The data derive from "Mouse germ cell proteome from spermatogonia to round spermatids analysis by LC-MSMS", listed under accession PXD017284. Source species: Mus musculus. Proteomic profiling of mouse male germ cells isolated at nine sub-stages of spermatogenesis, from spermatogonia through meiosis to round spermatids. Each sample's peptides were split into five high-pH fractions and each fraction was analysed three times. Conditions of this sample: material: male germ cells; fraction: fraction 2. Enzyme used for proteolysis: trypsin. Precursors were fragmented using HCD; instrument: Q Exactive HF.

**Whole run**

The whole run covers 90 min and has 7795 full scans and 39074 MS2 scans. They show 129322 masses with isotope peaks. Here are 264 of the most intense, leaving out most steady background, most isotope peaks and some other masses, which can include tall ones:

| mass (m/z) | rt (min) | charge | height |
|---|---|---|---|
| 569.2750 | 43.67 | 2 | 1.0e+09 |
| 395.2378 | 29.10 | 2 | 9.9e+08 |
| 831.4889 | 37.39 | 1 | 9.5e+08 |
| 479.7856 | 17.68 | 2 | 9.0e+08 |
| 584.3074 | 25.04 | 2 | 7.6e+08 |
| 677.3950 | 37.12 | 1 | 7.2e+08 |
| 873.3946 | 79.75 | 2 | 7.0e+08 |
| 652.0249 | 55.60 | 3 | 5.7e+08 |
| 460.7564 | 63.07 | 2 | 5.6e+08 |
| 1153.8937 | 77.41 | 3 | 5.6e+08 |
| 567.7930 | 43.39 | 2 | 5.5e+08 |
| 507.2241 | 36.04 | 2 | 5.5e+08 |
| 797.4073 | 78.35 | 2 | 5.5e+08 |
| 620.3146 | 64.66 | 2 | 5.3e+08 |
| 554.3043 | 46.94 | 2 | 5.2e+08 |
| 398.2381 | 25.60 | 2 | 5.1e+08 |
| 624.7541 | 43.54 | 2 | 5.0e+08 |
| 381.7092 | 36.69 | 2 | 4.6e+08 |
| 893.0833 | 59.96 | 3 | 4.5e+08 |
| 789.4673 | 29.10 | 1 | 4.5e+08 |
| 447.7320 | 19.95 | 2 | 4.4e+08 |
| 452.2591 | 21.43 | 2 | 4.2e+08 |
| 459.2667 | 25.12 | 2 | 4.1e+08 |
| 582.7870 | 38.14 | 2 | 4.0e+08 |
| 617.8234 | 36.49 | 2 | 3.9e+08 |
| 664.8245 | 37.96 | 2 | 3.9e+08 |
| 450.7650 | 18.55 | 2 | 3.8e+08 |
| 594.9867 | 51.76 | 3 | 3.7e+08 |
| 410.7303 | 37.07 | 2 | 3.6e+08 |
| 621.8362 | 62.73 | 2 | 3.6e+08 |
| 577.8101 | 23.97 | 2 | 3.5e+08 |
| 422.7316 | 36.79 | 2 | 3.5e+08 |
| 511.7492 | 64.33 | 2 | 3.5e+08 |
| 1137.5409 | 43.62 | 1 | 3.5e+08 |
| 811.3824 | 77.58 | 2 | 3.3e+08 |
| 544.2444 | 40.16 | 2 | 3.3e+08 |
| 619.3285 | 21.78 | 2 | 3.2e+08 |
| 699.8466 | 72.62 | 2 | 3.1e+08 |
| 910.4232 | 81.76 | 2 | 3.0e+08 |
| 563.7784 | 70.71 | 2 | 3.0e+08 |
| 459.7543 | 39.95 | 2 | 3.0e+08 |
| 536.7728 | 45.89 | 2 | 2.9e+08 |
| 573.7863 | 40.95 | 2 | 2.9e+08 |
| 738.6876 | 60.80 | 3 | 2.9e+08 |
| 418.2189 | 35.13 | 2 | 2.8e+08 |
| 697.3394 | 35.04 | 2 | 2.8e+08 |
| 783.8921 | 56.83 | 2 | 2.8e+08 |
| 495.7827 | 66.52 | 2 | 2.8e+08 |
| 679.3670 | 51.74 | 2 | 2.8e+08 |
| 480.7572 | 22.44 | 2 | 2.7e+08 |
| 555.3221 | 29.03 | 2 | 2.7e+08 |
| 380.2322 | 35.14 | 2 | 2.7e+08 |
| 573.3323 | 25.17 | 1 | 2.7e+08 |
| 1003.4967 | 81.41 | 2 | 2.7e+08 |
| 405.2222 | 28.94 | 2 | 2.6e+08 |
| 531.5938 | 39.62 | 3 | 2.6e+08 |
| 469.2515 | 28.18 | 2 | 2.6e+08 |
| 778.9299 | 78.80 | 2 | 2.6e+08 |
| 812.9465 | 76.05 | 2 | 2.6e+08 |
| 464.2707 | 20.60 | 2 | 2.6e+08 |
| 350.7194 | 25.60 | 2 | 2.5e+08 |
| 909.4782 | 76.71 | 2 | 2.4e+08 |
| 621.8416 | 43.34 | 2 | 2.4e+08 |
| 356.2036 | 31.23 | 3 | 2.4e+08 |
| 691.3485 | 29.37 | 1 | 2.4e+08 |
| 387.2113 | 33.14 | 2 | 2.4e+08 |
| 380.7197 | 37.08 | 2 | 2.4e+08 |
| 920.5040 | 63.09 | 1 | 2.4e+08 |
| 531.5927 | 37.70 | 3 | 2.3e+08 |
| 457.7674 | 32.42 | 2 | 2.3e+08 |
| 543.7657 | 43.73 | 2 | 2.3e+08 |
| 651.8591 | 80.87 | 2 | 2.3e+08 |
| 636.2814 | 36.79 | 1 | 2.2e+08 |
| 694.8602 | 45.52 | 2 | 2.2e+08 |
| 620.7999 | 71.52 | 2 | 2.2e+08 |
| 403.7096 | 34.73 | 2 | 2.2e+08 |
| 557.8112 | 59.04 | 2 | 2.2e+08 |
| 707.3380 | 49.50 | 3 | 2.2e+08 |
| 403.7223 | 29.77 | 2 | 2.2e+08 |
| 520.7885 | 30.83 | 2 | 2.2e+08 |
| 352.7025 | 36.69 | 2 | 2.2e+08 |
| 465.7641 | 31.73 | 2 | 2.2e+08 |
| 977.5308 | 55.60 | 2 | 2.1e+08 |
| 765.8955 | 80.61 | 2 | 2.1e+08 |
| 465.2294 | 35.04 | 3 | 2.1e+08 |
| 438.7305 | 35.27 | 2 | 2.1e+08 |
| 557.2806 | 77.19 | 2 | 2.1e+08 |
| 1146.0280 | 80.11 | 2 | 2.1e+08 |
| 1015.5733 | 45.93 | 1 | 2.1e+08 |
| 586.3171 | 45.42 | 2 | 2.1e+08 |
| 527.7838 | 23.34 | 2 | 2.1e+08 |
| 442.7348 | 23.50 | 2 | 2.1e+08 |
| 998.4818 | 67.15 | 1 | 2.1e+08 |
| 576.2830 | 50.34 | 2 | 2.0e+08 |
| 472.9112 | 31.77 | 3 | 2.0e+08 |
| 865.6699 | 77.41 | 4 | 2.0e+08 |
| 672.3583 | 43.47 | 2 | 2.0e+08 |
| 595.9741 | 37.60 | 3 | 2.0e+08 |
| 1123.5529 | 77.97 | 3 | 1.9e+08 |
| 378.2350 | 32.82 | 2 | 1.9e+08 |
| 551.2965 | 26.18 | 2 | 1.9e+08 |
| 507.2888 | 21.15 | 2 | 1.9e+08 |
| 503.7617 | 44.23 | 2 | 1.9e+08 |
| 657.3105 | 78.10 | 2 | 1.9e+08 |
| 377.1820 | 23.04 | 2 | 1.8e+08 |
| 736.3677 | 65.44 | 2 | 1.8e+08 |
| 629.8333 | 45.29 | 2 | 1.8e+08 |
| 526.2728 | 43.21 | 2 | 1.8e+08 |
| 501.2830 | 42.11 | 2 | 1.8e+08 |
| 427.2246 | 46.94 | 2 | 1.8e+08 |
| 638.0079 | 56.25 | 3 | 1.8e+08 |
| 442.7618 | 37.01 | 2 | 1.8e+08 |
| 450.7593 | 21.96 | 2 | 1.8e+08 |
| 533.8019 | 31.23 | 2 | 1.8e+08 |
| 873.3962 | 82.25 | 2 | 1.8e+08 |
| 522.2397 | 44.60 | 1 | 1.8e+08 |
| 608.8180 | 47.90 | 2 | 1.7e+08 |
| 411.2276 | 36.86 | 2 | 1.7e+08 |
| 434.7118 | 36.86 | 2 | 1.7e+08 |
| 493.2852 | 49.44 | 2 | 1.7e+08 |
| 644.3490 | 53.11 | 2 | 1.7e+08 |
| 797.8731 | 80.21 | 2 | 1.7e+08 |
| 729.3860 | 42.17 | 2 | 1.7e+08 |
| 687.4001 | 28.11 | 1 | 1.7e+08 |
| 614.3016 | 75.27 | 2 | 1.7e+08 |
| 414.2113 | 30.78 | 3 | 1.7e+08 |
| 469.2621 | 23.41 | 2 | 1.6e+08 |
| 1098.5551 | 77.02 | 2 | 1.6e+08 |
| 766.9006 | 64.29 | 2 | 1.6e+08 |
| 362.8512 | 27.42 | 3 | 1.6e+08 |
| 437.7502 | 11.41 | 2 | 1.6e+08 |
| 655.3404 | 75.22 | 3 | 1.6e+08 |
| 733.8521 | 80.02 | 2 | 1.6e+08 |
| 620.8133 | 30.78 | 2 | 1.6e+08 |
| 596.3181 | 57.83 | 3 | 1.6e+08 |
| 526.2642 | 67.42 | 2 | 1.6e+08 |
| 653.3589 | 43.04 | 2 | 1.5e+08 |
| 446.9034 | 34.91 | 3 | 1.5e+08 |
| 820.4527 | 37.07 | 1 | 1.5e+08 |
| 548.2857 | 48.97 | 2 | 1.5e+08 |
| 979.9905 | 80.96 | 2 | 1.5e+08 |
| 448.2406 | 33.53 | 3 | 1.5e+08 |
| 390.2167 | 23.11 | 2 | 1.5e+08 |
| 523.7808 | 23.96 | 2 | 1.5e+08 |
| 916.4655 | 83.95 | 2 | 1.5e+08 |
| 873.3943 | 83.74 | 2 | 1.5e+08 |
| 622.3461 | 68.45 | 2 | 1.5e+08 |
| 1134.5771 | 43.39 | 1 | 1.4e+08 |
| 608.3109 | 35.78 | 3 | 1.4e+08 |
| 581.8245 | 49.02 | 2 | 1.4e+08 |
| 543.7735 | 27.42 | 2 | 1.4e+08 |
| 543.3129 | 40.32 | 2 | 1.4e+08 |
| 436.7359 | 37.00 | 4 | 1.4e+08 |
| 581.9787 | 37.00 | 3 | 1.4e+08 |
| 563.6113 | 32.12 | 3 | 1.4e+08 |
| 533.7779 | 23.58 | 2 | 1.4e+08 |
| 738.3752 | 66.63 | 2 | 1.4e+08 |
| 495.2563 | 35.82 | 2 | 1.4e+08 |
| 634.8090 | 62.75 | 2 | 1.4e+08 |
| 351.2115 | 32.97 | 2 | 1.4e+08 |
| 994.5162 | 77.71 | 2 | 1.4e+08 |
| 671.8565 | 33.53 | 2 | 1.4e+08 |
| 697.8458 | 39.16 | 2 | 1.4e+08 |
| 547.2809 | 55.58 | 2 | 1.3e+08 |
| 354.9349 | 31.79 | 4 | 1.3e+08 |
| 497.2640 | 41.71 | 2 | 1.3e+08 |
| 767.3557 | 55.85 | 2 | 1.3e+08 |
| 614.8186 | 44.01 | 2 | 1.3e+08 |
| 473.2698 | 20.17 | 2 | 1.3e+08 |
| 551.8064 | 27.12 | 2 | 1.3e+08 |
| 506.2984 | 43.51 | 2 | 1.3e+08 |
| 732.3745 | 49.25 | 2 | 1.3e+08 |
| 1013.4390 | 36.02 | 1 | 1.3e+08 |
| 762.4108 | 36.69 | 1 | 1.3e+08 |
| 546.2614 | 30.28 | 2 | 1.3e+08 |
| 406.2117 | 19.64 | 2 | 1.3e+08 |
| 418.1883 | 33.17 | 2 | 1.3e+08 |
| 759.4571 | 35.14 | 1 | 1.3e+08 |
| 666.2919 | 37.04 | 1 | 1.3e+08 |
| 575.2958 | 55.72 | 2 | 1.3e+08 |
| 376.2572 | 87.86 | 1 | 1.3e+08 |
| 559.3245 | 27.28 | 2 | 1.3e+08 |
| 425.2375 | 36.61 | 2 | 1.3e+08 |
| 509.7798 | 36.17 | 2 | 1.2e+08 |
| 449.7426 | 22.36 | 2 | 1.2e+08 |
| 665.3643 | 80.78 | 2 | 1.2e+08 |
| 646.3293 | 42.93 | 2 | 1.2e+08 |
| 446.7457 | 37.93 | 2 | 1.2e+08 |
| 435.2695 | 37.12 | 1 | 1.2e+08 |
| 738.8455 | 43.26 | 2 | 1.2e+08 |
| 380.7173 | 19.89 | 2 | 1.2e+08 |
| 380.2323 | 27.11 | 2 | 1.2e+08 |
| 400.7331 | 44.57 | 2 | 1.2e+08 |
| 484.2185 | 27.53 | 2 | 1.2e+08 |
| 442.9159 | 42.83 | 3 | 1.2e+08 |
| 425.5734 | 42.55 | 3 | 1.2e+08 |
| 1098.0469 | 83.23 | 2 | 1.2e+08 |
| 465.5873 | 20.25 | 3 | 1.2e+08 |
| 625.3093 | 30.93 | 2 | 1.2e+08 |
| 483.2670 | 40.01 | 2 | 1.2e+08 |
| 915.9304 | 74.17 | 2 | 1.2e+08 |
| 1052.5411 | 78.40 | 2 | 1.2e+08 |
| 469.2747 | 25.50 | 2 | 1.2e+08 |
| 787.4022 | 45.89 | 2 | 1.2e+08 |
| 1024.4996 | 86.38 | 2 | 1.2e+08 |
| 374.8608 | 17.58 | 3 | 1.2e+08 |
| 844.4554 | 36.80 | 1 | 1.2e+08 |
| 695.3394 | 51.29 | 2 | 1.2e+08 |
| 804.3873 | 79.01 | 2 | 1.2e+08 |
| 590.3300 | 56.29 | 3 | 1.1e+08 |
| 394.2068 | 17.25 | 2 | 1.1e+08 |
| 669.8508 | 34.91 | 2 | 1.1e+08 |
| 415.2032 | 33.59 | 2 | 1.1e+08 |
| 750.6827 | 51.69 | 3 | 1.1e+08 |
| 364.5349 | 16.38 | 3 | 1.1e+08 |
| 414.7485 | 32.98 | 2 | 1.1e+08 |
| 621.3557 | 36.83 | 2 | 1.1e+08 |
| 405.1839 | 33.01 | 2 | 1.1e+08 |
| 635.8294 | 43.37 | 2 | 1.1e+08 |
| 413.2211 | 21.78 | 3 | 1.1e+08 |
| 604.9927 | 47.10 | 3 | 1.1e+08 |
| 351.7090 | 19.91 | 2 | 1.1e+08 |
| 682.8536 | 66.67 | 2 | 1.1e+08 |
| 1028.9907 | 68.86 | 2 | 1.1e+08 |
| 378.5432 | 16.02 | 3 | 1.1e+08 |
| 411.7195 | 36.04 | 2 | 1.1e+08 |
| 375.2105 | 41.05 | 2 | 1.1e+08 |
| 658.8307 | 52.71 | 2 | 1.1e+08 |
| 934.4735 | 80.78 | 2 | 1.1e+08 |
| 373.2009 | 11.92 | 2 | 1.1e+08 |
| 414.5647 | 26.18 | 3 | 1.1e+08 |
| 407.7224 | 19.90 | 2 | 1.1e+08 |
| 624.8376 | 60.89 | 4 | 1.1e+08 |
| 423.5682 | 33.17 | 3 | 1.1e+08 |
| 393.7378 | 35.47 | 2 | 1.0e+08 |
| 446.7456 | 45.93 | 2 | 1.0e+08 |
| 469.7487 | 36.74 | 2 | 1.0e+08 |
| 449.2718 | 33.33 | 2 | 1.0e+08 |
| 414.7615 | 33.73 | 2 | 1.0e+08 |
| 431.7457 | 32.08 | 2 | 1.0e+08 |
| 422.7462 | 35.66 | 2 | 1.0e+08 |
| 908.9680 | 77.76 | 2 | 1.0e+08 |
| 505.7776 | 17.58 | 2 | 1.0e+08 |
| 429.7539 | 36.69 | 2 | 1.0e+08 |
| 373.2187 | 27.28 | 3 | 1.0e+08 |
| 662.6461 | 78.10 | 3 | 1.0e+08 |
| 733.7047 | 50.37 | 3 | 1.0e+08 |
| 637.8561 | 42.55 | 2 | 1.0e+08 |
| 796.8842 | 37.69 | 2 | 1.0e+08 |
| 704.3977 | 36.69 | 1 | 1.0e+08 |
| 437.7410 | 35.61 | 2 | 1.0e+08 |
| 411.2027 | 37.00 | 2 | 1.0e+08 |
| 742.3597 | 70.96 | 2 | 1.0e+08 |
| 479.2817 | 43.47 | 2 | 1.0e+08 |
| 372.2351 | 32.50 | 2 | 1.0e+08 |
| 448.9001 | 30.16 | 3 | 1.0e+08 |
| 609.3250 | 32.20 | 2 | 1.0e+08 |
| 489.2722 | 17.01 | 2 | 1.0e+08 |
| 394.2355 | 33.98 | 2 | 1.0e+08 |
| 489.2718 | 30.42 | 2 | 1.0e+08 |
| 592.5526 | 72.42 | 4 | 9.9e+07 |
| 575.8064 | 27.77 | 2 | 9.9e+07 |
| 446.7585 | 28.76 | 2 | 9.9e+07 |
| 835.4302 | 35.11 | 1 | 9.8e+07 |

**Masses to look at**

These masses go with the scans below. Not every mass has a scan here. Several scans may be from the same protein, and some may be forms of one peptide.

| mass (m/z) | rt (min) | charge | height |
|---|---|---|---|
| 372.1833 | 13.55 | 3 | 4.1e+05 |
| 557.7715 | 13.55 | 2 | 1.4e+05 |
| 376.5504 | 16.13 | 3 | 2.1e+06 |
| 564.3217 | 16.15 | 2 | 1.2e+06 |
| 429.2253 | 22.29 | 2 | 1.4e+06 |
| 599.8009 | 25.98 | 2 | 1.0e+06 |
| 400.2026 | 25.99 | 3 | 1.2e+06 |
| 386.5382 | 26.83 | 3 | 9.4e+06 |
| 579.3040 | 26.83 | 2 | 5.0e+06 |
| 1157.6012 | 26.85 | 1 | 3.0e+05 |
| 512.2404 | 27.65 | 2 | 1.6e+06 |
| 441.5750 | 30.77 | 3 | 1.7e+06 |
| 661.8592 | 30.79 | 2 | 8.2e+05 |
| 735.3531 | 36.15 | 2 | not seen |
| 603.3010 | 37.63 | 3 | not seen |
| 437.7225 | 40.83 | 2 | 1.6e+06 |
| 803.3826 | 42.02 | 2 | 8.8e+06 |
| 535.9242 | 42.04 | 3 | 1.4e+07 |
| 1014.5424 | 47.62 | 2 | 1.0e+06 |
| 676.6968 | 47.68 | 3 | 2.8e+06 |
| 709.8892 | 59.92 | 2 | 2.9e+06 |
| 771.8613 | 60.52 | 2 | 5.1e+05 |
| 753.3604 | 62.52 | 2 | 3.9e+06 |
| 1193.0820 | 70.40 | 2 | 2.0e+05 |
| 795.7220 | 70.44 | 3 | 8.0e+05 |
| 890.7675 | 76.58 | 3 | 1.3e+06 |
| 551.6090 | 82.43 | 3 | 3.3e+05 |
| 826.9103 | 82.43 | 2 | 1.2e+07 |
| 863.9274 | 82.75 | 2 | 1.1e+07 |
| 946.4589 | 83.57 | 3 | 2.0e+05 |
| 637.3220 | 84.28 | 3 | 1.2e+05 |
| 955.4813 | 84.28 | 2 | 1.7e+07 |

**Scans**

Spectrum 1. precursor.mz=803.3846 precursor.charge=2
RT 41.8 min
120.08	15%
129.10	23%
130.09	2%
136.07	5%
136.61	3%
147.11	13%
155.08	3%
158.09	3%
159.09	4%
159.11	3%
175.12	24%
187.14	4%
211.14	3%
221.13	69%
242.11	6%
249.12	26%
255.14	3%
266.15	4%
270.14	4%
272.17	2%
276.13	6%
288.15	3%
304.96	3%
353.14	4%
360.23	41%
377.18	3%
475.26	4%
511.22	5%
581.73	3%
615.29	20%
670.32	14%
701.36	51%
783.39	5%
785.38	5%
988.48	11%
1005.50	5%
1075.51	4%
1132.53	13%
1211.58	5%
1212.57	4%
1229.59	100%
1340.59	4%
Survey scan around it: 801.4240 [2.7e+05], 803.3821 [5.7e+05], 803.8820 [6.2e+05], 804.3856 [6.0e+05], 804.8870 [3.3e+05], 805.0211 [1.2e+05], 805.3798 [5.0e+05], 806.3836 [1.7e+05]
Interpretation: TFQPGSWTPEDGKR
Posterior probability: 0.99
Marked peaks: 1229.59 y_11+; 221.13 a_2+; 701.36 y_6+; 360.23 y_3+; 249.12 b_2+; 175.12 y_1+; 615.29 y_11++; 120.08 imm(F); 670.32 y_12-H2O++; 1132.53 y_10+; 988.48 y_8+; 242.11 PGS internal; 276.13 FQ internal; 1211.58 y_11-H2O+; 785.38 y_7-NH3+; 1212.57 y_11-NH3+; 475.26 y_4+; 159.09 imm(W); 1075.51 y_9+; 155.08 PG internal; 377.18 b_3+; 158.09 y_1-NH3+

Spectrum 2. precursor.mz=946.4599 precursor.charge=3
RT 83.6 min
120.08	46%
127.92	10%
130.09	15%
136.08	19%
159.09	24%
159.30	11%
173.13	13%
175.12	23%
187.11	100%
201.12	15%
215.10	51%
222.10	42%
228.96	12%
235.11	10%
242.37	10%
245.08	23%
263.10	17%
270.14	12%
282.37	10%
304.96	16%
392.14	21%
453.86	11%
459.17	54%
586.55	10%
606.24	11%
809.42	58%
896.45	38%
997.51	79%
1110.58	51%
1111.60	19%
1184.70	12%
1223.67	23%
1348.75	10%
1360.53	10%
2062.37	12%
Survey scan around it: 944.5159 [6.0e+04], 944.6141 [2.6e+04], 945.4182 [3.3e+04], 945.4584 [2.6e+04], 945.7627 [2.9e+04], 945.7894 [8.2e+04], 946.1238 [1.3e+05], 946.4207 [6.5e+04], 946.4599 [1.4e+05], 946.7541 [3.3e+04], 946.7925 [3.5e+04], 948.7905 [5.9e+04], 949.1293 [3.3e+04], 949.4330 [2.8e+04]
Interpretation: DVEDFIVTSFDSQELLTSPSHELAR picked at isotope +2
Posterior probability: 0.90
Marked peaks: 187.11 a_2+; 997.51 y_9+; 809.42 y_7+; 459.17 b_4+; 215.10 b_2+; 1110.58 y_10+; 120.08 imm(F); 896.45 y_8+; 175.12 y_1+; 1223.67 y_11+; 245.08 ED internal; 392.14 EDF internal; 263.10 DF internal; 201.12 VT internal; 173.13 VT-CO internal; 606.24 b_5+; 235.11 SF internal

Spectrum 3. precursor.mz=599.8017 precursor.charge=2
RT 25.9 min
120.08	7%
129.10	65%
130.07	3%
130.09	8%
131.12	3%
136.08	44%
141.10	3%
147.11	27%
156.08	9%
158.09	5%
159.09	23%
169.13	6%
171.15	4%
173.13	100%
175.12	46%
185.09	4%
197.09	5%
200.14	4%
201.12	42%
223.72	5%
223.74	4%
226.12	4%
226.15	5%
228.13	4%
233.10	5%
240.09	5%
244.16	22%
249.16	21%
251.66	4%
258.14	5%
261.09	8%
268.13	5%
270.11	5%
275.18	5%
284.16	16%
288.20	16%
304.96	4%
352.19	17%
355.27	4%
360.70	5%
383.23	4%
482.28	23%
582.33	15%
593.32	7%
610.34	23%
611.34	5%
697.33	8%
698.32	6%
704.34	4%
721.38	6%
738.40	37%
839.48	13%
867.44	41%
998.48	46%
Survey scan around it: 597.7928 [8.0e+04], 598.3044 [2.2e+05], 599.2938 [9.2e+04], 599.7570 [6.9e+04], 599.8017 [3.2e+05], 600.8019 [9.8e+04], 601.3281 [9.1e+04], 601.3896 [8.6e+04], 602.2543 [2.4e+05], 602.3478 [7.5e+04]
Interpretation: SLMEQQGHLR
Posterior probability: 0.99
Marked peaks: 173.13 a_2+; 175.12 y_1+; 998.48 y_8+; 201.12 b_2+; 867.44 y_7+; 738.40 y_6+; 482.28 y_4+; 610.34 y_5+; 288.20 y_2+; 261.09 ME internal; 593.32 y_5-NH3+; 721.38 y_6-NH3+; 233.10 ME-CO internal; 158.09 y_1-NH3+

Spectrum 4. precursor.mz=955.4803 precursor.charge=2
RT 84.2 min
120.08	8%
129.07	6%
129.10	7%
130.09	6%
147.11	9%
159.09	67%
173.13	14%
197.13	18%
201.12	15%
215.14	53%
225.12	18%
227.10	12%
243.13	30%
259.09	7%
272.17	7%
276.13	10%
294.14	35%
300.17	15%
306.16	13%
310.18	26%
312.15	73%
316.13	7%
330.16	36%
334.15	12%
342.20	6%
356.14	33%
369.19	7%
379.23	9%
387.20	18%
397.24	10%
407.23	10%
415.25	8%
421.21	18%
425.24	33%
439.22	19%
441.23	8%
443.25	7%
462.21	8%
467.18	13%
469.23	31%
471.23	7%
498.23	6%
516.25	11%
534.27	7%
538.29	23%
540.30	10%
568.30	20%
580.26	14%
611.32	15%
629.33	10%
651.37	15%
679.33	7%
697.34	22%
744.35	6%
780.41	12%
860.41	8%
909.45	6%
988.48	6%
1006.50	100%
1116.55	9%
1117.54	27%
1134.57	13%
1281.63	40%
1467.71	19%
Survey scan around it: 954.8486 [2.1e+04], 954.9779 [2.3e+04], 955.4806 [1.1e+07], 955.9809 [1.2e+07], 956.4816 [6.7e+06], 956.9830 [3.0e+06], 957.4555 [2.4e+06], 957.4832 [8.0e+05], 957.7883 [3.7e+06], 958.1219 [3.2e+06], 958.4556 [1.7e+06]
Interpretation: EISLWFQPEELVEYK
Posterior probability: 0.99
Marked peaks: 1006.50 y_8+; 312.15 b_3-H2O+; 159.09 imm(W); 215.14 a_2+; 1281.63 y_10+; 330.16 b_3+; 356.14 PEE internal; 425.24 b_4-H2O+; 469.23 PEEL internal; 243.13 b_2+; 1117.54 y_9-NH3+; 310.18 y_2+; 538.29 y_4+; 697.34 PEELVE internal; 568.30 PEELV internal; 1467.71 y_11+; 439.22 y_3+; 387.20 SLW internal; 225.12 b_2-H2O+; 421.21 y_3-H2O+; 611.32 b_5-H2O+; 201.12 IS internal; 651.37 y_5+; 300.17 LW internal; 173.13 IS-CO internal; 306.16 WF-CO internal; 1134.57 y_9+; 227.10 PE internal; 334.15 WF internal; 780.41 y_6+; 629.33 b_5+; 276.13 FQ internal; 1116.55 y_9-H2O+; 147.11 y_1+; 462.21 WFQ internal; 120.08 imm(F); 415.25 a_4+; 272.17 LW-CO internal; 443.25 b_4+; 534.27 SLWF internal; 259.09 EE internal; 129.10 y_1-H2O+; 369.19 SLW-H2O internal; 342.20 ELV internal; 909.45 y_7+; 130.09 y_1-NH3+

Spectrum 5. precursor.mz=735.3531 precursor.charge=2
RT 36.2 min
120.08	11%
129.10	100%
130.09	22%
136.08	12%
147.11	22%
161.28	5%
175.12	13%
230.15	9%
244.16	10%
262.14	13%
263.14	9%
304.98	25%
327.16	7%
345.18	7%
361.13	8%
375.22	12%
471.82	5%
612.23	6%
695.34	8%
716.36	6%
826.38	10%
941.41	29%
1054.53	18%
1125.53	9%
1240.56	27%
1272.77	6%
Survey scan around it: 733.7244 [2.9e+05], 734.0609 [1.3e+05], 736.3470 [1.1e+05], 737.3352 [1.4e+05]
Interpretation: TKDAIDMYTQAGR
Posterior probability: 0.99
Marked peaks: 941.41 y_8+; 1240.56 y_11+; 175.12 y_1+; 136.08 imm(Y); 826.38 y_7+; 1125.53 y_10+; 230.15 b_2+; 695.34 y_6+; 345.18 b_3+; 327.16 b_3-H2O+

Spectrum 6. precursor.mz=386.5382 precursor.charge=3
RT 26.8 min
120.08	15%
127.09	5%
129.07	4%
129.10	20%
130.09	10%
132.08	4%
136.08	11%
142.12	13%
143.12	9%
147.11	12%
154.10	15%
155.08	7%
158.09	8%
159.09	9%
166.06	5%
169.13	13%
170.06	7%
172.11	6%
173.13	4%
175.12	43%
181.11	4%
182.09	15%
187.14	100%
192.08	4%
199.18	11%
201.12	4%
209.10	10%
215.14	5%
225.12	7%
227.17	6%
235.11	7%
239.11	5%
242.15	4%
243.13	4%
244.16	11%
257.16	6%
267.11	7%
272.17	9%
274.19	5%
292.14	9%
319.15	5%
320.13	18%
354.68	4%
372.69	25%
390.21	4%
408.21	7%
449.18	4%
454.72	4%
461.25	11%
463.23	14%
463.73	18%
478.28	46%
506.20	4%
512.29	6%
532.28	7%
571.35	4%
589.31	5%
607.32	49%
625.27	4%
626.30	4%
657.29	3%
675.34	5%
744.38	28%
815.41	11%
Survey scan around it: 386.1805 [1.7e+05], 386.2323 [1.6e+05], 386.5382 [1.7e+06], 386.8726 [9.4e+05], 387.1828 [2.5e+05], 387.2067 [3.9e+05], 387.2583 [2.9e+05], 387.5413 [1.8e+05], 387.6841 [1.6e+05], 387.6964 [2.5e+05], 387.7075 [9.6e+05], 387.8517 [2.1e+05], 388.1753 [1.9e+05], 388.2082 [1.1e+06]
Interpretation: TIQAHEGFVR
Posterior probability: 0.99
Marked peaks: 187.14 a_2+; 607.32 y_5+; 478.28 y_4+; 175.12 y_1+; 744.38 y_6+; 372.69 y_6++; 463.73 y_8-NH3++; 120.08 imm(F); 463.23 y_8-H2O++; 815.41 y_7+; 461.25 y_4-NH3+; 209.10 AH internal; 158.09 y_1-NH3+; 267.11 HE internal; 408.21 y_7++; 257.16 y_2-NH3+; 239.11 HE-CO internal; 589.31 y_5-H2O+; 215.14 b_2+; 274.19 y_2+; 242.15 IQ internal; 181.11 AH-CO internal

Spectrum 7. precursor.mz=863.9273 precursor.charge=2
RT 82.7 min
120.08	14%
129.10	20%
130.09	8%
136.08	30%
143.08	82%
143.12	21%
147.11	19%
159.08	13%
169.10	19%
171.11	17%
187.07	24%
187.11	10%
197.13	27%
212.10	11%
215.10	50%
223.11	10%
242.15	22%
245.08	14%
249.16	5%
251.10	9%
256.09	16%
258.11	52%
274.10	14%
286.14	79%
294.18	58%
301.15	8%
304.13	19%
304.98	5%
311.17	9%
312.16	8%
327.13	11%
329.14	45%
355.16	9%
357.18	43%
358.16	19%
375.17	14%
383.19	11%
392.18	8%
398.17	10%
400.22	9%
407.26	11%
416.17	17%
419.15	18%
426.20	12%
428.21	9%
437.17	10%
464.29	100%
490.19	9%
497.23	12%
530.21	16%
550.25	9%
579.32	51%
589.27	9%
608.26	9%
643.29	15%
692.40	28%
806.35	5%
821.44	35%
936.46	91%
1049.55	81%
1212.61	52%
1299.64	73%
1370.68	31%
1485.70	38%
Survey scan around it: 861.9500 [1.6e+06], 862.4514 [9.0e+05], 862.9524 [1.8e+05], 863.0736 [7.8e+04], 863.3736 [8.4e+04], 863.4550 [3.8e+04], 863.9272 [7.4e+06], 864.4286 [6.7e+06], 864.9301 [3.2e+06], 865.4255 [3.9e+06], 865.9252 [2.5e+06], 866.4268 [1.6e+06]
Interpretation: AAVDASYIDEIDGLFK
Posterior probability: 0.99
Marked peaks: 464.29 y_4+; 936.46 y_8+; 143.08 b_2+; 1049.55 y_9+; 286.14 AVD internal; 1299.64 y_11+; 294.18 y_2+; 1212.61 y_10+; 579.32 y_5+; 215.10 VD internal; 357.18 b_4+; 1485.70 y_13+; 821.44 y_7+; 1370.68 y_12+; 136.08 imm(Y); 692.40 y_6+; 187.07 DA internal; 242.15 b_3+; 143.12 AV-CO internal; 129.10 y_1-H2O+; 147.11 y_1+; 358.16 IDE internal; 171.11 AV internal; 256.09 DAS-H2O internal; 274.10 DAS internal; 245.08 DE internal; 120.08 imm(F); 159.08 AS internal; 497.23 b_6-H2O+; 407.26 y_3+; 437.17 DASY internal; 187.11 VD-CO internal; 223.11 SY-CO internal; 251.10 SY internal; 428.21 b_5+; 400.22 a_5+; 392.18 YID internal; 130.09 y_1-NH3+

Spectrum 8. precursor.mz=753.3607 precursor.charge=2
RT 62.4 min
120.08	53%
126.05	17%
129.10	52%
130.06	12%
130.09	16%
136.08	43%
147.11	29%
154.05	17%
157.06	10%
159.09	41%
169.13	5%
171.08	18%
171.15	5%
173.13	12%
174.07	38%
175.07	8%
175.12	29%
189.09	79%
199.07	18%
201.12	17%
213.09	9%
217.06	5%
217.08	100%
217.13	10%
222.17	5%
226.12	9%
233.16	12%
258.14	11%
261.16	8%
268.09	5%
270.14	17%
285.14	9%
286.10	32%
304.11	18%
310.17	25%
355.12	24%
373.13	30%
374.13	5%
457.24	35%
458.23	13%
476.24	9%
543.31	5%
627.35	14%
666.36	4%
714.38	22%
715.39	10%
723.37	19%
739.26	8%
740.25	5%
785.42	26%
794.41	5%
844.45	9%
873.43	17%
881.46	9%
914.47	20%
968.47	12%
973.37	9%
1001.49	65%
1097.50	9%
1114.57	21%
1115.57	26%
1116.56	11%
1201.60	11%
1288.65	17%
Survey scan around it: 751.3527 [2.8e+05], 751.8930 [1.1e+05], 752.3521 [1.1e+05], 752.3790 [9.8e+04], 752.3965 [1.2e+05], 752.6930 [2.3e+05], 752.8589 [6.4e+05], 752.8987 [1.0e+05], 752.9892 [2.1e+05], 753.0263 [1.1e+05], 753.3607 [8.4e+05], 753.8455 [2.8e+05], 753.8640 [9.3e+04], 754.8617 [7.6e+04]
Interpretation: SESSLSEASGLFYK picked at isotope +1
Posterior probability: 0.99
Marked peaks: 217.08 b_2+; 189.09 a_2+; 1001.49 y_9+; 120.08 imm(F); 129.10 y_1-H2O+; 136.08 imm(Y); 457.24 y_3+; 286.10 b_3-H2O+; 373.13 b_4-H2O+; 147.11 y_1+; 1115.57 y_10+ M+1; 785.42 y_7+; 310.17 y_2+; 714.38 y_6+; 1114.57 y_10+; 914.47 y_8+; 304.11 b_3+; 199.07 b_2-H2O+; 201.12 SL internal; 1288.65 y_12+; 130.09 y_1-NH3+; 627.35 y_5+; 173.13 SL-CO internal; 233.16 LF-CO internal; 258.14 SGL internal; 1201.60 y_11+; 157.06 SS-H2O internal; 175.07 SS internal; 261.16 LF internal

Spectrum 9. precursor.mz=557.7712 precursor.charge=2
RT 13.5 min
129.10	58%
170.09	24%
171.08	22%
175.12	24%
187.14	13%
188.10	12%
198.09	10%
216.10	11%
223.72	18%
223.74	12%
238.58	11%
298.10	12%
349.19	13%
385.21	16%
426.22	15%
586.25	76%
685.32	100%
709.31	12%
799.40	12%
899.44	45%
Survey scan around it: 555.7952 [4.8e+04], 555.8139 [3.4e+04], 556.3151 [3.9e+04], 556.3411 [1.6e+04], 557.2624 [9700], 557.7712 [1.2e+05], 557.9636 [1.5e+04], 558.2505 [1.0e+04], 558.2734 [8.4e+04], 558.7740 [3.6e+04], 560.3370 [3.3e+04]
Interpretation: QSTIVC[+57.0215]HNR
Posterior probability: 0.99
Marked peaks: 685.32 y_5+; 586.25 y_4+; 899.44 y_7+; 175.12 y_1+; 426.22 y_3+; 298.10 C[+57.0215]H internal; 188.10 a_2+; 216.10 b_2+; 198.09 b_2-H2O+

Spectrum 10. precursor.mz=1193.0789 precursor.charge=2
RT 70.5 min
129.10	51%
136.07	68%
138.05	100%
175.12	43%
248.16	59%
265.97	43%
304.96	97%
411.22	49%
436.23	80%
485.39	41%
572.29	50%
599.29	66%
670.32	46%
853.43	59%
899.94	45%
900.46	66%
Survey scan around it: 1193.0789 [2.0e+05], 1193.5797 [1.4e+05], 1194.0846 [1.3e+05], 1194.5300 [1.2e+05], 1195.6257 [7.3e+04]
Interpretation: VAQHYASLQEYEIAEELYTK
Posterior probability: 0.90
Marked peaks: 436.23 b_4+; 136.07 imm(Y); 599.29 b_5+; 248.16 y_2+; 853.43 y_7+; 129.10 y_1-H2O+; 411.22 y_3+; 670.32 b_6+

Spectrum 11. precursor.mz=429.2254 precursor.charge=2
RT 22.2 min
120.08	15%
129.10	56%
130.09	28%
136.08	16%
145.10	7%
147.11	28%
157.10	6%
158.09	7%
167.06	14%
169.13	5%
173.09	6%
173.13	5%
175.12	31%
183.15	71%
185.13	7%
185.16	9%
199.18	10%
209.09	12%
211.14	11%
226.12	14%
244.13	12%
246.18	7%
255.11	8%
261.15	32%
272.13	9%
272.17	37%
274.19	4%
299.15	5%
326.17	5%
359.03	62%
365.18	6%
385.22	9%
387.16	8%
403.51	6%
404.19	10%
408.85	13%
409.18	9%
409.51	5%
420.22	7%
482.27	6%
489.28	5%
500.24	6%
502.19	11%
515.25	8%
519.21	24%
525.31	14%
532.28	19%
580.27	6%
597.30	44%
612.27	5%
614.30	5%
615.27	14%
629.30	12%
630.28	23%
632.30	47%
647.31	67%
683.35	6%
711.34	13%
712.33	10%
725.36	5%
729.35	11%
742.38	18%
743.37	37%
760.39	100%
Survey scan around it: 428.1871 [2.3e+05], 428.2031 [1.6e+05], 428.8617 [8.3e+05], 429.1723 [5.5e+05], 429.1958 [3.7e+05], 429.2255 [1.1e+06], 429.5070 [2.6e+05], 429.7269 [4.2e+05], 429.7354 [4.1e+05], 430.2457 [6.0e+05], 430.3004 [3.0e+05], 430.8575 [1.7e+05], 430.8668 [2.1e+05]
Interpretation: PLDRDNK
Posterior probability: 0.99
Marked peaks: 760.39 y_6+; 183.15 a_2+; 647.31 y_5+; 129.10 y_1-H2O+; 597.30 b_5+; 743.37 y_6-NH3+; 261.15 y_2+; 147.11 y_1+; 130.09 y_1-NH3+; 630.28 y_5-NH3+; 532.28 y_4+; 742.38 y_6-H2O+; 711.34 b_6+; 244.13 y_2-NH3+; 629.30 y_5-H2O+; 211.14 b_2+; 272.13 DR internal; 387.16 DRD internal; 515.25 y_4-NH3+; 500.24 LDRD internal; 580.27 b_5-NH3+; 683.35 a_6+; 482.27 b_4+; 299.15 b_5++; 326.17 b_3+

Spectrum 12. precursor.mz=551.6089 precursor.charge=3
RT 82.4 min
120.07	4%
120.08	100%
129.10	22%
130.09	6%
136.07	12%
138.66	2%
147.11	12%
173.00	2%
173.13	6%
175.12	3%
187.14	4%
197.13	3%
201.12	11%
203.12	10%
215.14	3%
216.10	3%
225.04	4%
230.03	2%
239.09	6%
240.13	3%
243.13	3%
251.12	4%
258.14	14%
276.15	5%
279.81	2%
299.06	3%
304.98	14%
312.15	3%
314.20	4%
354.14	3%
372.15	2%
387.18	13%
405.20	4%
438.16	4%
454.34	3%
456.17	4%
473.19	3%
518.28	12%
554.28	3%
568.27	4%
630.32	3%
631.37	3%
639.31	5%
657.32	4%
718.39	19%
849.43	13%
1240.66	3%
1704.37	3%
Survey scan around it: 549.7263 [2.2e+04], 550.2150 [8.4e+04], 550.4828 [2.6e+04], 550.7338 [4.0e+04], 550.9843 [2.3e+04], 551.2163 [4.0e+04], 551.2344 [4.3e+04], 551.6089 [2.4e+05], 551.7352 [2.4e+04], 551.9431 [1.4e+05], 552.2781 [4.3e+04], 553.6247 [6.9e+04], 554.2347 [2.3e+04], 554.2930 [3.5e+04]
Interpretation: QGADTLAFMSLLEEK
Posterior probability: 0.99
Marked peaks: 120.08 imm(F); 129.10 y_1-H2O+; 718.39 y_6+; 258.14 y_2-H2O+; 849.43 y_7+; 387.18 y_3-H2O+; 518.28 y_4+; 147.11 y_1+; 201.12 SL internal; 173.13 SL-CO internal; 130.09 y_1-NH3+; 276.15 y_2+; 639.31 b_7-H2O+; 405.20 y_3+; 568.27 b_6-H2O+; 456.17 b_5-NH3+; 657.32 b_7+; 314.20 SLL internal; 187.14 TL-CO internal; 243.13 LE internal; 631.37 y_5+; 215.14 TL internal; 473.19 b_5+; 354.14 b_4-H2O+; 197.13 TL-H2O internal; 372.15 b_4+

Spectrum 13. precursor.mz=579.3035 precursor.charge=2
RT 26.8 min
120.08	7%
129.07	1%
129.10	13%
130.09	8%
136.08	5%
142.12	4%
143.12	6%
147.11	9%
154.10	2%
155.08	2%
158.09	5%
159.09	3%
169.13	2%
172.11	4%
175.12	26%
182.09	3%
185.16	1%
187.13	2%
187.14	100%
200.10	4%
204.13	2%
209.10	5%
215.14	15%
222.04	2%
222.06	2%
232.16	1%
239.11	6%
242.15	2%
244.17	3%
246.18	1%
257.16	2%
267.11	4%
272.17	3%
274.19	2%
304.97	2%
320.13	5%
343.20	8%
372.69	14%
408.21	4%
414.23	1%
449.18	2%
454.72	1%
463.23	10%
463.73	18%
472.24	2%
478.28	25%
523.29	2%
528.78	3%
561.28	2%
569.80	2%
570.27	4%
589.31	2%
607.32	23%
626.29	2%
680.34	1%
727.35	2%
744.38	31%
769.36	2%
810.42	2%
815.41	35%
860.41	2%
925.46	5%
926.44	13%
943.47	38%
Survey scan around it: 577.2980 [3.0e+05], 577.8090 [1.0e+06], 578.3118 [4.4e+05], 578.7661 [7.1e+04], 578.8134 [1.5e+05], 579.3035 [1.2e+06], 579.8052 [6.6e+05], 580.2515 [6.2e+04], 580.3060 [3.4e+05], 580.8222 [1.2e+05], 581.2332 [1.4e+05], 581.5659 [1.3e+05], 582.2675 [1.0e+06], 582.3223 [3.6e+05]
The same neutral mass as scan 6, in a different charge state and at about the same time. Shared peaks include scan 6's y_1+, y_2+, y_4+, y_5+, y_6+, y_6++, y_7+ and y_7++.
Interpretation: TIQAHEGFVR
Posterior probability: 0.99
Marked peaks: 187.14 a_2+; 943.47 y_8+; 815.41 y_7+; 744.38 y_6+; 175.12 y_1+; 478.28 y_4+; 607.32 y_5+; 463.73 y_8-NH3++; 215.14 b_2+; 372.69 y_6++; 926.44 y_8-NH3+; 463.23 y_8-H2O++; 343.20 b_3+; 120.08 imm(F); 239.11 HE-CO internal; 158.09 y_1-NH3+; 209.10 AH internal; 925.46 y_8-H2O+; 172.11 QA-CO internal; 200.10 QA internal; 408.21 y_7++; 267.11 HE internal; 528.78 y_9++; 242.15 IQ internal; 257.16 y_2-NH3+; 472.24 y_8++; 589.31 y_5-H2O+; 274.19 y_2+; 727.35 y_6-NH3+; 414.23 b_4+

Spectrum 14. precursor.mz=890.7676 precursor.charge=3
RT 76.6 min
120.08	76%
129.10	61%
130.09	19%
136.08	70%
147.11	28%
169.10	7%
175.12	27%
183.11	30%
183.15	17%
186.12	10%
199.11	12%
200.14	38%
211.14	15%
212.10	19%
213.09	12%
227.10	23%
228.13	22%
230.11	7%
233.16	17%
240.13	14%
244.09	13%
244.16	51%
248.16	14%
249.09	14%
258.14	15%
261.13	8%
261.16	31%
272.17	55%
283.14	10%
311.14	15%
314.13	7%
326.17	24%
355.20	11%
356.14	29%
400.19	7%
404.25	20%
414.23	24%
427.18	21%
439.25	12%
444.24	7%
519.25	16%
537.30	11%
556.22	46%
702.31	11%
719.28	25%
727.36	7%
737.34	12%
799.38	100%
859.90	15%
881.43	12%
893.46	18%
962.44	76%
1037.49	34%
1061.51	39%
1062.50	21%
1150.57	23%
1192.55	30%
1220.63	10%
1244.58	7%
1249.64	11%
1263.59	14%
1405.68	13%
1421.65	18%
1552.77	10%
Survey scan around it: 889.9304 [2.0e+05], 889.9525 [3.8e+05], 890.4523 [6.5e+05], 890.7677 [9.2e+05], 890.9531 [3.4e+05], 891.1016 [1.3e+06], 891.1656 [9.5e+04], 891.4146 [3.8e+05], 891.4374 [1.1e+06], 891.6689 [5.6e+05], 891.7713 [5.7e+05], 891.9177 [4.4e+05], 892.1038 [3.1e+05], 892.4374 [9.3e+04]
Interpretation: LGKDPN[+0.9840]TYFIVGTAMVYPEEAEPK
Posterior probability: 0.95
Marked peaks: 799.38 y_7+; 120.08 imm(F); 962.44 y_8+; 136.08 imm(Y); 129.10 y_1-H2O+; 244.16 y_2+; 556.22 PEEAE internal; 1061.51 y_9+; 1037.49 b_9+; 261.16 FI internal; 1192.55 y_10+; 356.14 PEE internal; 147.11 y_1+; 414.23 b_4+; 1150.57 b_10+; 227.10 PE internal; 427.18 PEEA internal; 212.10 GTA-H2O internal; 130.09 y_1-NH3+; 1421.65 y_13+; 233.16 FI-CO internal; 519.25 b_9++; 311.14 YF internal; 258.14 VGT internal; 240.13 VGT-H2O internal; 1263.59 y_11+; 213.09 DP internal; 199.11 b_4-NH3++; 737.34 PN[+0.9840]TYFI internal; 355.20 y_3-H2O+; 1249.64 b_11+; 186.12 GK internal; 283.14 YF-CO internal; 400.19 y_7++; 727.36 b_7+; 314.13 PN[+0.9840]T internal; 444.24 y_4+; 230.11 GTA internal

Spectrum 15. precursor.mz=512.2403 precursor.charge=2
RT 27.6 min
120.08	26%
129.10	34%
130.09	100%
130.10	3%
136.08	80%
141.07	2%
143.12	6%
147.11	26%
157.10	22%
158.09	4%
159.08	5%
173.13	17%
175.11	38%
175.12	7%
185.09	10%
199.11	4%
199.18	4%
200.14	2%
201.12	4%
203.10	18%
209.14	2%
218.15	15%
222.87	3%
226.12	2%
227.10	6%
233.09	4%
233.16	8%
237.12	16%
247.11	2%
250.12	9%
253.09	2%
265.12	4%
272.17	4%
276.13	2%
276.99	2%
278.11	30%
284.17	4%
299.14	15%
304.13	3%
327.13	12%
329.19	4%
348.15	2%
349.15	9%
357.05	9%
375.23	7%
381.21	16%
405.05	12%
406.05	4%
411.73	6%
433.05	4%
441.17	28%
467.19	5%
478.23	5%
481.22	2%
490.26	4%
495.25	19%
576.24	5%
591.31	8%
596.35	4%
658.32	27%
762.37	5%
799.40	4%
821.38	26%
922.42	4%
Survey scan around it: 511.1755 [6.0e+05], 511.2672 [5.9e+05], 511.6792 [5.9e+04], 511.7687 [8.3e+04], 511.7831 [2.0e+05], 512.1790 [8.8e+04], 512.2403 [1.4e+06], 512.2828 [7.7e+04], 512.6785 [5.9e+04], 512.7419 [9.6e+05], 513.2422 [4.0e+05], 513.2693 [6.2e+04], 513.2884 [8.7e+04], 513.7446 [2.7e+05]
Interpretation: TTYYNYAK
Posterior probability: 0.99
Marked peaks: 130.09 y_1-NH3+; 136.08 imm(Y); 175.11 a_2+; 129.10 y_1-H2O+; 278.11 YN internal; 441.17 YYN internal; 658.32 y_5+; 147.11 y_1+; 821.38 y_6+; 495.25 y_4+; 203.10 b_2+; 237.12 TY-CO internal; 381.21 y_3+; 218.15 y_2+; 299.14 YY-CO internal; 327.13 YY internal; 185.09 b_2-H2O+; 250.12 YN-CO internal; 349.15 NYA internal; 478.23 y_4-NH3+; 265.12 TY internal; 922.42 y_7+; 201.12 y_2-NH3+; 130.10 y_1-H2O+ M+1; 200.14 y_2-H2O+; 348.15 b_3-H2O+; 247.11 TY-H2O internal

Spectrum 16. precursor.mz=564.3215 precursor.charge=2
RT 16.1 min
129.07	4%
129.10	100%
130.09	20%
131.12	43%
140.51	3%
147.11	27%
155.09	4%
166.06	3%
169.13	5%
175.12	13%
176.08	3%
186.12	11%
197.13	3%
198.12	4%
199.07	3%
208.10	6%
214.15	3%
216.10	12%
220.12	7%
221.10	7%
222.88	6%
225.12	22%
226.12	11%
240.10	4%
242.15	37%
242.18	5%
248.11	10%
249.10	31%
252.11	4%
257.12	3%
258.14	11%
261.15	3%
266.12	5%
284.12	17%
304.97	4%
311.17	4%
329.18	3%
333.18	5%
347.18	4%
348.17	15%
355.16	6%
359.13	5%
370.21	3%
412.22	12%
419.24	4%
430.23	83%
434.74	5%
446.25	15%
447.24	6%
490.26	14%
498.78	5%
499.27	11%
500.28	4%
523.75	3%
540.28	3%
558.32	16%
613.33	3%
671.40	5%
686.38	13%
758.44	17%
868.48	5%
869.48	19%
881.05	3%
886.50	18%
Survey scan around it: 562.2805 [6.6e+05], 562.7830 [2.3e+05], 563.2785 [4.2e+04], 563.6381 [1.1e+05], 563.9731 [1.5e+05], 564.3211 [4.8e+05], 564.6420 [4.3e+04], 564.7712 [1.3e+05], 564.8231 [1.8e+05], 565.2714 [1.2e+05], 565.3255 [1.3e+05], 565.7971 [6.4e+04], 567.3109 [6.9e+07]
Interpretation: LQQSLKPGEK
Posterior probability: 0.99
Marked peaks: 129.10 y_1-H2O+; 430.23 y_4+; 242.15 b_2+; 147.11 y_1+; 225.12 b_2-NH3+; 130.09 y_1-NH3+; 869.48 y_8-NH3+; 886.50 y_8+; 758.44 y_7+; 284.12 PGE internal; 558.32 y_5+; 216.10 QS internal; 412.22 y_4-H2O+; 499.27 y_9-NH3++; 258.14 y_2-H2O+; 498.78 y_9-H2O++; 671.40 y_6+; 434.74 y_8-H2O++; 868.48 y_8-H2O+; 333.18 y_3+; 311.17 QSL-H2O internal; 370.21 b_3+; 329.18 QSL internal; 214.15 a_2+; 257.12 QQ internal

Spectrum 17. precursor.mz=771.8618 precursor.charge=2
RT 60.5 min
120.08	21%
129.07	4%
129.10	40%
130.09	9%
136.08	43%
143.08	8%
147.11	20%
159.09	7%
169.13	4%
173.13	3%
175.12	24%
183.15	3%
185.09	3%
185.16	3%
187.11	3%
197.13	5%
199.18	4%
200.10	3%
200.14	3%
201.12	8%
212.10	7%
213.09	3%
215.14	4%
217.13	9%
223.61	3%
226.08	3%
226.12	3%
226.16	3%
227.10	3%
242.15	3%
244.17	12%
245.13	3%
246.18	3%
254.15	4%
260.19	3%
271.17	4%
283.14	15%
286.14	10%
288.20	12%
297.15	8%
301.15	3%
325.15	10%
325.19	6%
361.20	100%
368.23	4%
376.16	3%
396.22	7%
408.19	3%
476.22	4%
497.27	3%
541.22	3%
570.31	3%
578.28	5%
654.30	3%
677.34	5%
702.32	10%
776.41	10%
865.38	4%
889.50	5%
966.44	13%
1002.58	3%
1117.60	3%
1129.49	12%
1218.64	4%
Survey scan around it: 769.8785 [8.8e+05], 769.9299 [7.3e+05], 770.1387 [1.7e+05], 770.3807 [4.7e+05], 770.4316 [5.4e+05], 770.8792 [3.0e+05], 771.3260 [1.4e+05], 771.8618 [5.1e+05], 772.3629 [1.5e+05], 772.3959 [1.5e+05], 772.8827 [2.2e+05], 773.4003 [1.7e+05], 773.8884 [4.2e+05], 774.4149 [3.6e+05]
Interpretation: AAGTLYTYPEN[+0.9840]WR
Posterior probability: 0.99
Marked peaks: 361.20 y_2+; 136.08 imm(Y); 175.12 y_1+; 283.14 b_4-H2O+; 966.44 y_7+; 1129.49 y_8+; 702.32 y_5+; 143.08 b_2+; 396.22 b_5-H2O+; 159.09 imm(W); 197.13 TL-H2O internal; 865.38 y_6+; 476.22 y_3+; 215.14 TL internal; 129.07 AG internal; 200.10 b_3+; 301.15 b_4+; 227.10 PE internal

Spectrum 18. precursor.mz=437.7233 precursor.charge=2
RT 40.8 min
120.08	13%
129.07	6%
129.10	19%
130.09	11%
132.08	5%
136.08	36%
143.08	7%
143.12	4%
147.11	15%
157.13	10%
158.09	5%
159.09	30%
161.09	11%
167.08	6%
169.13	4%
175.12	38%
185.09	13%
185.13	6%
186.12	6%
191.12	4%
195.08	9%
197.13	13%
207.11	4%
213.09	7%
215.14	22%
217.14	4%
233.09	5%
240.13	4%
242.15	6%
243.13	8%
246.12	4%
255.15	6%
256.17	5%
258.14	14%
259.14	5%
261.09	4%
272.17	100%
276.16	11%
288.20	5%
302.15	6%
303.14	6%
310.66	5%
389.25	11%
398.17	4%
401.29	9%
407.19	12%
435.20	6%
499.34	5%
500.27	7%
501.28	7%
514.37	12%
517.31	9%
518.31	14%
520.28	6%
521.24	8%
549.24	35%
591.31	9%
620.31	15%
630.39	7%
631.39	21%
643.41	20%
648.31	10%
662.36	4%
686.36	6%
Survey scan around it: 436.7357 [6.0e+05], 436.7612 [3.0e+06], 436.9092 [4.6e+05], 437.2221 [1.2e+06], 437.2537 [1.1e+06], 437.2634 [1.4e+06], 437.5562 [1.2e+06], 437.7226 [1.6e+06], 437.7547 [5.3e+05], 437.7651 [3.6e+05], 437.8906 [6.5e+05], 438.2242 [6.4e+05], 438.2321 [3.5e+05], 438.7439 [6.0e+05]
Interpretation: TSWIDPR
Posterior probability: 0.50
Not ruled out: TSWLDPR, probability 0.50
Mass alone cannot separate the I and L versions.
Marked peaks (top candidate): 272.17 y_2+; 175.12 y_1+; 159.09 imm(W); 161.09 a_2+; 500.27 y_4+; 255.15 y_2-NH3+; 686.36 y_5+; 158.09 y_1-NH3+

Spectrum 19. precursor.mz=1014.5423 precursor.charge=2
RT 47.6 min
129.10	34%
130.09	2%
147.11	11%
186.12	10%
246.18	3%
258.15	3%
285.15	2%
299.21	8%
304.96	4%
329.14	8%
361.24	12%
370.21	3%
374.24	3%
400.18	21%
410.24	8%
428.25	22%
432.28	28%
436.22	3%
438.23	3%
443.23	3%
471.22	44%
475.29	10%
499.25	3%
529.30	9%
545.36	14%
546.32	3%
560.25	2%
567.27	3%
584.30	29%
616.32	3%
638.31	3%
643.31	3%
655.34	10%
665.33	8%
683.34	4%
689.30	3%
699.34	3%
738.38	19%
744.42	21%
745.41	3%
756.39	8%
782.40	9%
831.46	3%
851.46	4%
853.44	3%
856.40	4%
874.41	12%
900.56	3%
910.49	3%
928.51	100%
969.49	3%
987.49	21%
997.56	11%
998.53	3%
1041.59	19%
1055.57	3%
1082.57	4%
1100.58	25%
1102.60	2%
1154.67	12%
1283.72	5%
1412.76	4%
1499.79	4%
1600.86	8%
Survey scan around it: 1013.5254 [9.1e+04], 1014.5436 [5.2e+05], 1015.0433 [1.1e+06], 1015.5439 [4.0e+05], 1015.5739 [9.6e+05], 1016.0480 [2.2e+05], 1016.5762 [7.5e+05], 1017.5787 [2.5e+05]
Interpretation: LGKETSEELLPSPTATQVK
Posterior probability: 0.99
Marked peaks: 928.51 y_9+; 129.10 y_1-H2O+; 1100.58 b_10+; 428.25 b_4+; 744.42 y_7+; 987.49 b_9+; 1041.59 y_10+; 1154.67 y_11+; 874.41 b_8+; 147.11 y_1+; 475.29 y_4+; 186.12 GK internal; 529.30 b_5+; 410.24 b_4-H2O+; 299.21 b_3+; 1600.86 y_15+; 1283.72 y_12+; 1499.79 y_14+; 1082.57 b_10-H2O+; 856.40 b_8-H2O+; 1412.76 y_13+; 258.15 KE internal; 910.49 y_9-H2O+; 969.49 b_9-H2O+; 374.24 y_3+; 246.18 y_2+; 831.46 y_8+; 616.32 b_6+; 546.32 y_5+; 130.09 y_1-NH3+

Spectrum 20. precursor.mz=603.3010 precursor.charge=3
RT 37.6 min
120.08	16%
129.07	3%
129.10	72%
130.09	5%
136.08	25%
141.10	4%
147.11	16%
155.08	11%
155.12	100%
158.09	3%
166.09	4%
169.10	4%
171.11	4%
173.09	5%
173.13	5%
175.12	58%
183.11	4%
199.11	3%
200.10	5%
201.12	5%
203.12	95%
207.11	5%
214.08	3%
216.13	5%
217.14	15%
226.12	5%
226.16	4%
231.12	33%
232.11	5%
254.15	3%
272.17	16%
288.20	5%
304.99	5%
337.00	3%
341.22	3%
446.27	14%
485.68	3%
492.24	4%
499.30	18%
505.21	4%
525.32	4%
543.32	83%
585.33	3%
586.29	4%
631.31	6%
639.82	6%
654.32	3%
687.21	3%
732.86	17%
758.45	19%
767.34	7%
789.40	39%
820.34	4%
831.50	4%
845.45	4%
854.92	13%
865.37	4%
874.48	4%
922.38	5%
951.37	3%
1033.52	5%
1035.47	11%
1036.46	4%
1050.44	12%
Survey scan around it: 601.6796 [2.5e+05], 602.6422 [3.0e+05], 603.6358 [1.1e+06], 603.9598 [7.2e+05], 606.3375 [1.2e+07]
Interpretation: VMLGETNPADSKPGTIR, carrying a sodium ion in place of a proton (+21.982 Da) at an undetermined site
Posterior probability: 0.90
Marked peaks: 203.12 a_2+; 543.32 y_5+; 175.12 y_1+; 789.40 y_15++; 231.12 b_2+; 758.45 y_7+; 732.86 y_14++; 272.17 y_5++; 446.27 y_4+; 854.92 y_16++; 1050.44 b_10+; 155.08 PG internal; 631.31 b_6+; 639.82 y_12++; 288.20 y_2+; 216.13 SK internal; 171.11 LG internal; 141.10 PA-CO internal; 525.32 y_5-H2O+; 169.10 PA internal; 226.16 KP internal; 158.09 y_1-NH3+

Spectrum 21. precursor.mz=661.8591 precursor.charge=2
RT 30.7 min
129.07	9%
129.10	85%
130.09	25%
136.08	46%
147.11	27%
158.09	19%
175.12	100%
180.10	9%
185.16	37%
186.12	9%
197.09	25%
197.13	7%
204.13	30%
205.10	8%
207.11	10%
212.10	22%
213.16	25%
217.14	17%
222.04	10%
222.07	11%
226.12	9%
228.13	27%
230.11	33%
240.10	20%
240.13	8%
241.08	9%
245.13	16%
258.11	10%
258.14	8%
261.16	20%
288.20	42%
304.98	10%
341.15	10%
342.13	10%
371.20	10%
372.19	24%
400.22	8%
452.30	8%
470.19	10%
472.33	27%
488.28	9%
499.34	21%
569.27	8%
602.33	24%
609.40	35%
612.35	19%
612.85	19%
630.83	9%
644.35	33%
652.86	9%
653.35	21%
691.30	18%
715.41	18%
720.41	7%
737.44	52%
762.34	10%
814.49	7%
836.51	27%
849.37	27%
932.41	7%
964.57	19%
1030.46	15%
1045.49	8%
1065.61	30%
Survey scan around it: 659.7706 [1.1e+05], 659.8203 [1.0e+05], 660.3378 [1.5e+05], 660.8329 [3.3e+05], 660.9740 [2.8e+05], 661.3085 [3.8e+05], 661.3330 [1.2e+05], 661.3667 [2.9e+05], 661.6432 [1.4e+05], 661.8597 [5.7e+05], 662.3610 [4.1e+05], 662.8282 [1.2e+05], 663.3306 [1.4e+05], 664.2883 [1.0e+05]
Interpretation: QETQVQHALLR
Posterior probability: 0.99
Marked peaks: 175.12 y_1+; 737.44 y_6+; 288.20 y_2+; 230.11 a_2+; 1065.61 y_9+; 836.51 y_7+; 472.33 y_4+; 653.35 parent-NH3++; 240.10 b_2-H2O+; 964.57 y_8+; 158.09 y_1-NH3+; 342.13 b_3-NH3+; 341.15 b_3-H2O+; 258.11 b_2+; 470.19 b_4-NH3+; 652.86 parent-H2O++; 241.08 b_2-NH3+; 720.41 y_6-NH3+

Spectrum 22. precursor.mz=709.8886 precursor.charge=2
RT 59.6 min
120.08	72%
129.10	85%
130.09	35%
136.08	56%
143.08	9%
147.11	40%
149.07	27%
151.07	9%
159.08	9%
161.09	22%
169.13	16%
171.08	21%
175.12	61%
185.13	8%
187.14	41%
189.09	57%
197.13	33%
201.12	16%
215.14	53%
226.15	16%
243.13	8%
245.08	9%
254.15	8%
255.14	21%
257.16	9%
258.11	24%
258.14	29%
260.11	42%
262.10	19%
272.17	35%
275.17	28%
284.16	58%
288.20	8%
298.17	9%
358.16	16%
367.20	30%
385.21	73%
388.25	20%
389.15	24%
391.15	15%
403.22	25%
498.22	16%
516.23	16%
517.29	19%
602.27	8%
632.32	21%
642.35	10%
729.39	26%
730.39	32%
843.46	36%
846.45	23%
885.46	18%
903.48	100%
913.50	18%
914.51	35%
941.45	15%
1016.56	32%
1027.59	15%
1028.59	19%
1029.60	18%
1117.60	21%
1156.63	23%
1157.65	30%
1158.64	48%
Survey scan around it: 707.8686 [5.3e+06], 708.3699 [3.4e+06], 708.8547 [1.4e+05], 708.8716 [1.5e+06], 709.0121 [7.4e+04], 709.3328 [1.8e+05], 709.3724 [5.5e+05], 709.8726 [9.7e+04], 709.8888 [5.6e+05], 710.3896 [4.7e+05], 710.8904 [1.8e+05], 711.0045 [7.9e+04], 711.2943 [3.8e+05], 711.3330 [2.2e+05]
Interpretation: STLTIGTIDEIQK
Posterior probability: 0.99
Marked peaks: 903.48 y_8+; 129.10 y_1-H2O+; 385.21 b_4-H2O+; 284.16 b_3-H2O+; 189.09 b_2+; 147.11 y_1+; 130.09 y_1-NH3+; 1016.56 y_9+; 258.14 y_2-NH3+; 275.17 y_2+; 403.22 b_4+; 846.45 y_7+; 161.09 a_2+; 171.08 b_2-H2O+; 1117.60 y_10+; 632.32 y_5+; 388.25 y_3+; 517.29 y_4+; 885.46 y_8-H2O+; 358.16 IDE internal; 257.16 y_2-H2O+

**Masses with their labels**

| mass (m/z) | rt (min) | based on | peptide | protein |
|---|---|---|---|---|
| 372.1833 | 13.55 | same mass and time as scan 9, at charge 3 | QSTIVC[+57.0215]HNR | Ddb1 |
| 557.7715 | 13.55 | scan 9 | QSTIVC[+57.0215]HNR | Ddb1 |
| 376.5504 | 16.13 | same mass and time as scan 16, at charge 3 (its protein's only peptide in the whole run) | LQQSLKPGEK | Traf3ip1 (rests on one peptide) |
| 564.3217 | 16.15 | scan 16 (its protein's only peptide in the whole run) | LQQSLKPGEK | Traf3ip1 (rests on one peptide) |
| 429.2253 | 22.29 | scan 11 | PLDRDNK | Ddb1 |
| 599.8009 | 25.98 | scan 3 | SLMEQQGHLR | Pcnt |
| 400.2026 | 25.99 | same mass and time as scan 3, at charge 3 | SLMEQQGHLR | Pcnt |
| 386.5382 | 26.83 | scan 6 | TIQAHEGFVR | Dcaf13 |
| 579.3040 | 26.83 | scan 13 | TIQAHEGFVR | Dcaf13 |
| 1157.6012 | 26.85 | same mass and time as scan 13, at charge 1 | TIQAHEGFVR | Dcaf13 |
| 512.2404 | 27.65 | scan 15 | TTYYNYAK | Ift140 |
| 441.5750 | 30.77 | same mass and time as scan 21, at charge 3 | QETQVQHALLR | Pcnt |
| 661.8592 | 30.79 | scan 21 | QETQVQHALLR | Pcnt |
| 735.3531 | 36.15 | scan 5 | TKDAIDMYTQAGR | Ift172 |
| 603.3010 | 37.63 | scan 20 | VMLGETNPADSKPGTIR plus a sodium ion in place of a proton (+21.982 Da), site not determined | Nme1 (or a close relative) |
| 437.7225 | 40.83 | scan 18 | TSWIDPR (I or L uncertain) | Wwc2 (or a close relative) |
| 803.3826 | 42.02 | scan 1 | TFQPGSWTPEDGKR | Ndufaf2 |
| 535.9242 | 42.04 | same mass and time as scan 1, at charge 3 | TFQPGSWTPEDGKR | Ndufaf2 |
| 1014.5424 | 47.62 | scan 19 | LGKETSEELLPSPTATQVK | Ndufaf2 |
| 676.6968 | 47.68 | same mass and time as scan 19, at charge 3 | LGKETSEELLPSPTATQVK | Ndufaf2 |
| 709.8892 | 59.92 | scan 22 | STLTIGTIDEIQK | Ddb1 |
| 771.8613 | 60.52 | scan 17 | AAGTLYTYPEN[+0.9840]WR | Eef1g |
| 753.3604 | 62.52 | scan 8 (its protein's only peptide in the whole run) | SESSLSEASGLFYK picked at isotope +1 | Tex12 (rests on one peptide) |
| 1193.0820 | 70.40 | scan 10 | VAQHYASLQEYEIAEELYTK | Ift172 |
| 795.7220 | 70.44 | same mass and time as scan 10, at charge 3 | VAQHYASLQEYEIAEELYTK | Ift172 |
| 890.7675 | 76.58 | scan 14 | LGKDPN[+0.9840]TYFIVGTAMVYPEEAEPK | Ddb1 |
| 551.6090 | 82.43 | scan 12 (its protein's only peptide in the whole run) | QGADTLAFMSLLEEK | Mtx1 (rests on one peptide) |
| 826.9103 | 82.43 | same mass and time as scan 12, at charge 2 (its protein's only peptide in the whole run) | QGADTLAFMSLLEEK | Mtx1 (rests on one peptide) |
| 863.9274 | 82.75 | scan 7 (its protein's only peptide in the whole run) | AAVDASYIDEIDGLFK | Tex12 (rests on one peptide) |
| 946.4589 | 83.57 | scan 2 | DVEDFIVTSFDSQELLTSPSHELAR picked at isotope +2 | Pcnt |
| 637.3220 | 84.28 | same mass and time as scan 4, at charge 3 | EISLWFQPEELVEYK | Nme1 |
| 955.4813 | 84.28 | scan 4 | EISLWFQPEELVEYK | Nme1 |

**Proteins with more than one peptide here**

- Scans 1 and 19: 2 peptides of NADH dehydrogenase [ubiquinone] 1 alpha subcomplex assembly factor 2 (Ndufaf2, Q59J78). These scans cover residues 111-129 and 152-165 of its 168 residues.
- Scans 2, 3 and 21: 3 peptides of Pericentrin (Pcnt, P48725). These scans cover residues 563-572, 1942-1966 and 2423-2433 of its 2898 residues.
- Scans 4 and 20: 2 peptides of Nucleoside diphosphate kinase A (Nme1, P15532). These scans cover residues 89-105 and 129-143 of its 152 residues. 1 of the peptides could also come from a close relative.
- Scans 5 and 10: 2 peptides of Intraflagellar transport protein 172 homolog (Ift172, Q6VH22). These scans cover residues 918-937 and 941-953 of its 1749 residues.
- Scans 7 and 8: 2 peptides of Testis-expressed protein 12 (Tex12, Q9CR81). These scans cover residues 36-49 and 79-94 of its 123 residues.
- Scans 9, 11, 14 and 22: 4 peptides of DNA damage-binding protein 1 (Ddb1, Q3U1J4). These scans cover residues 144-150, 255-263, 697-709 and 821-844 of its 1140 residues.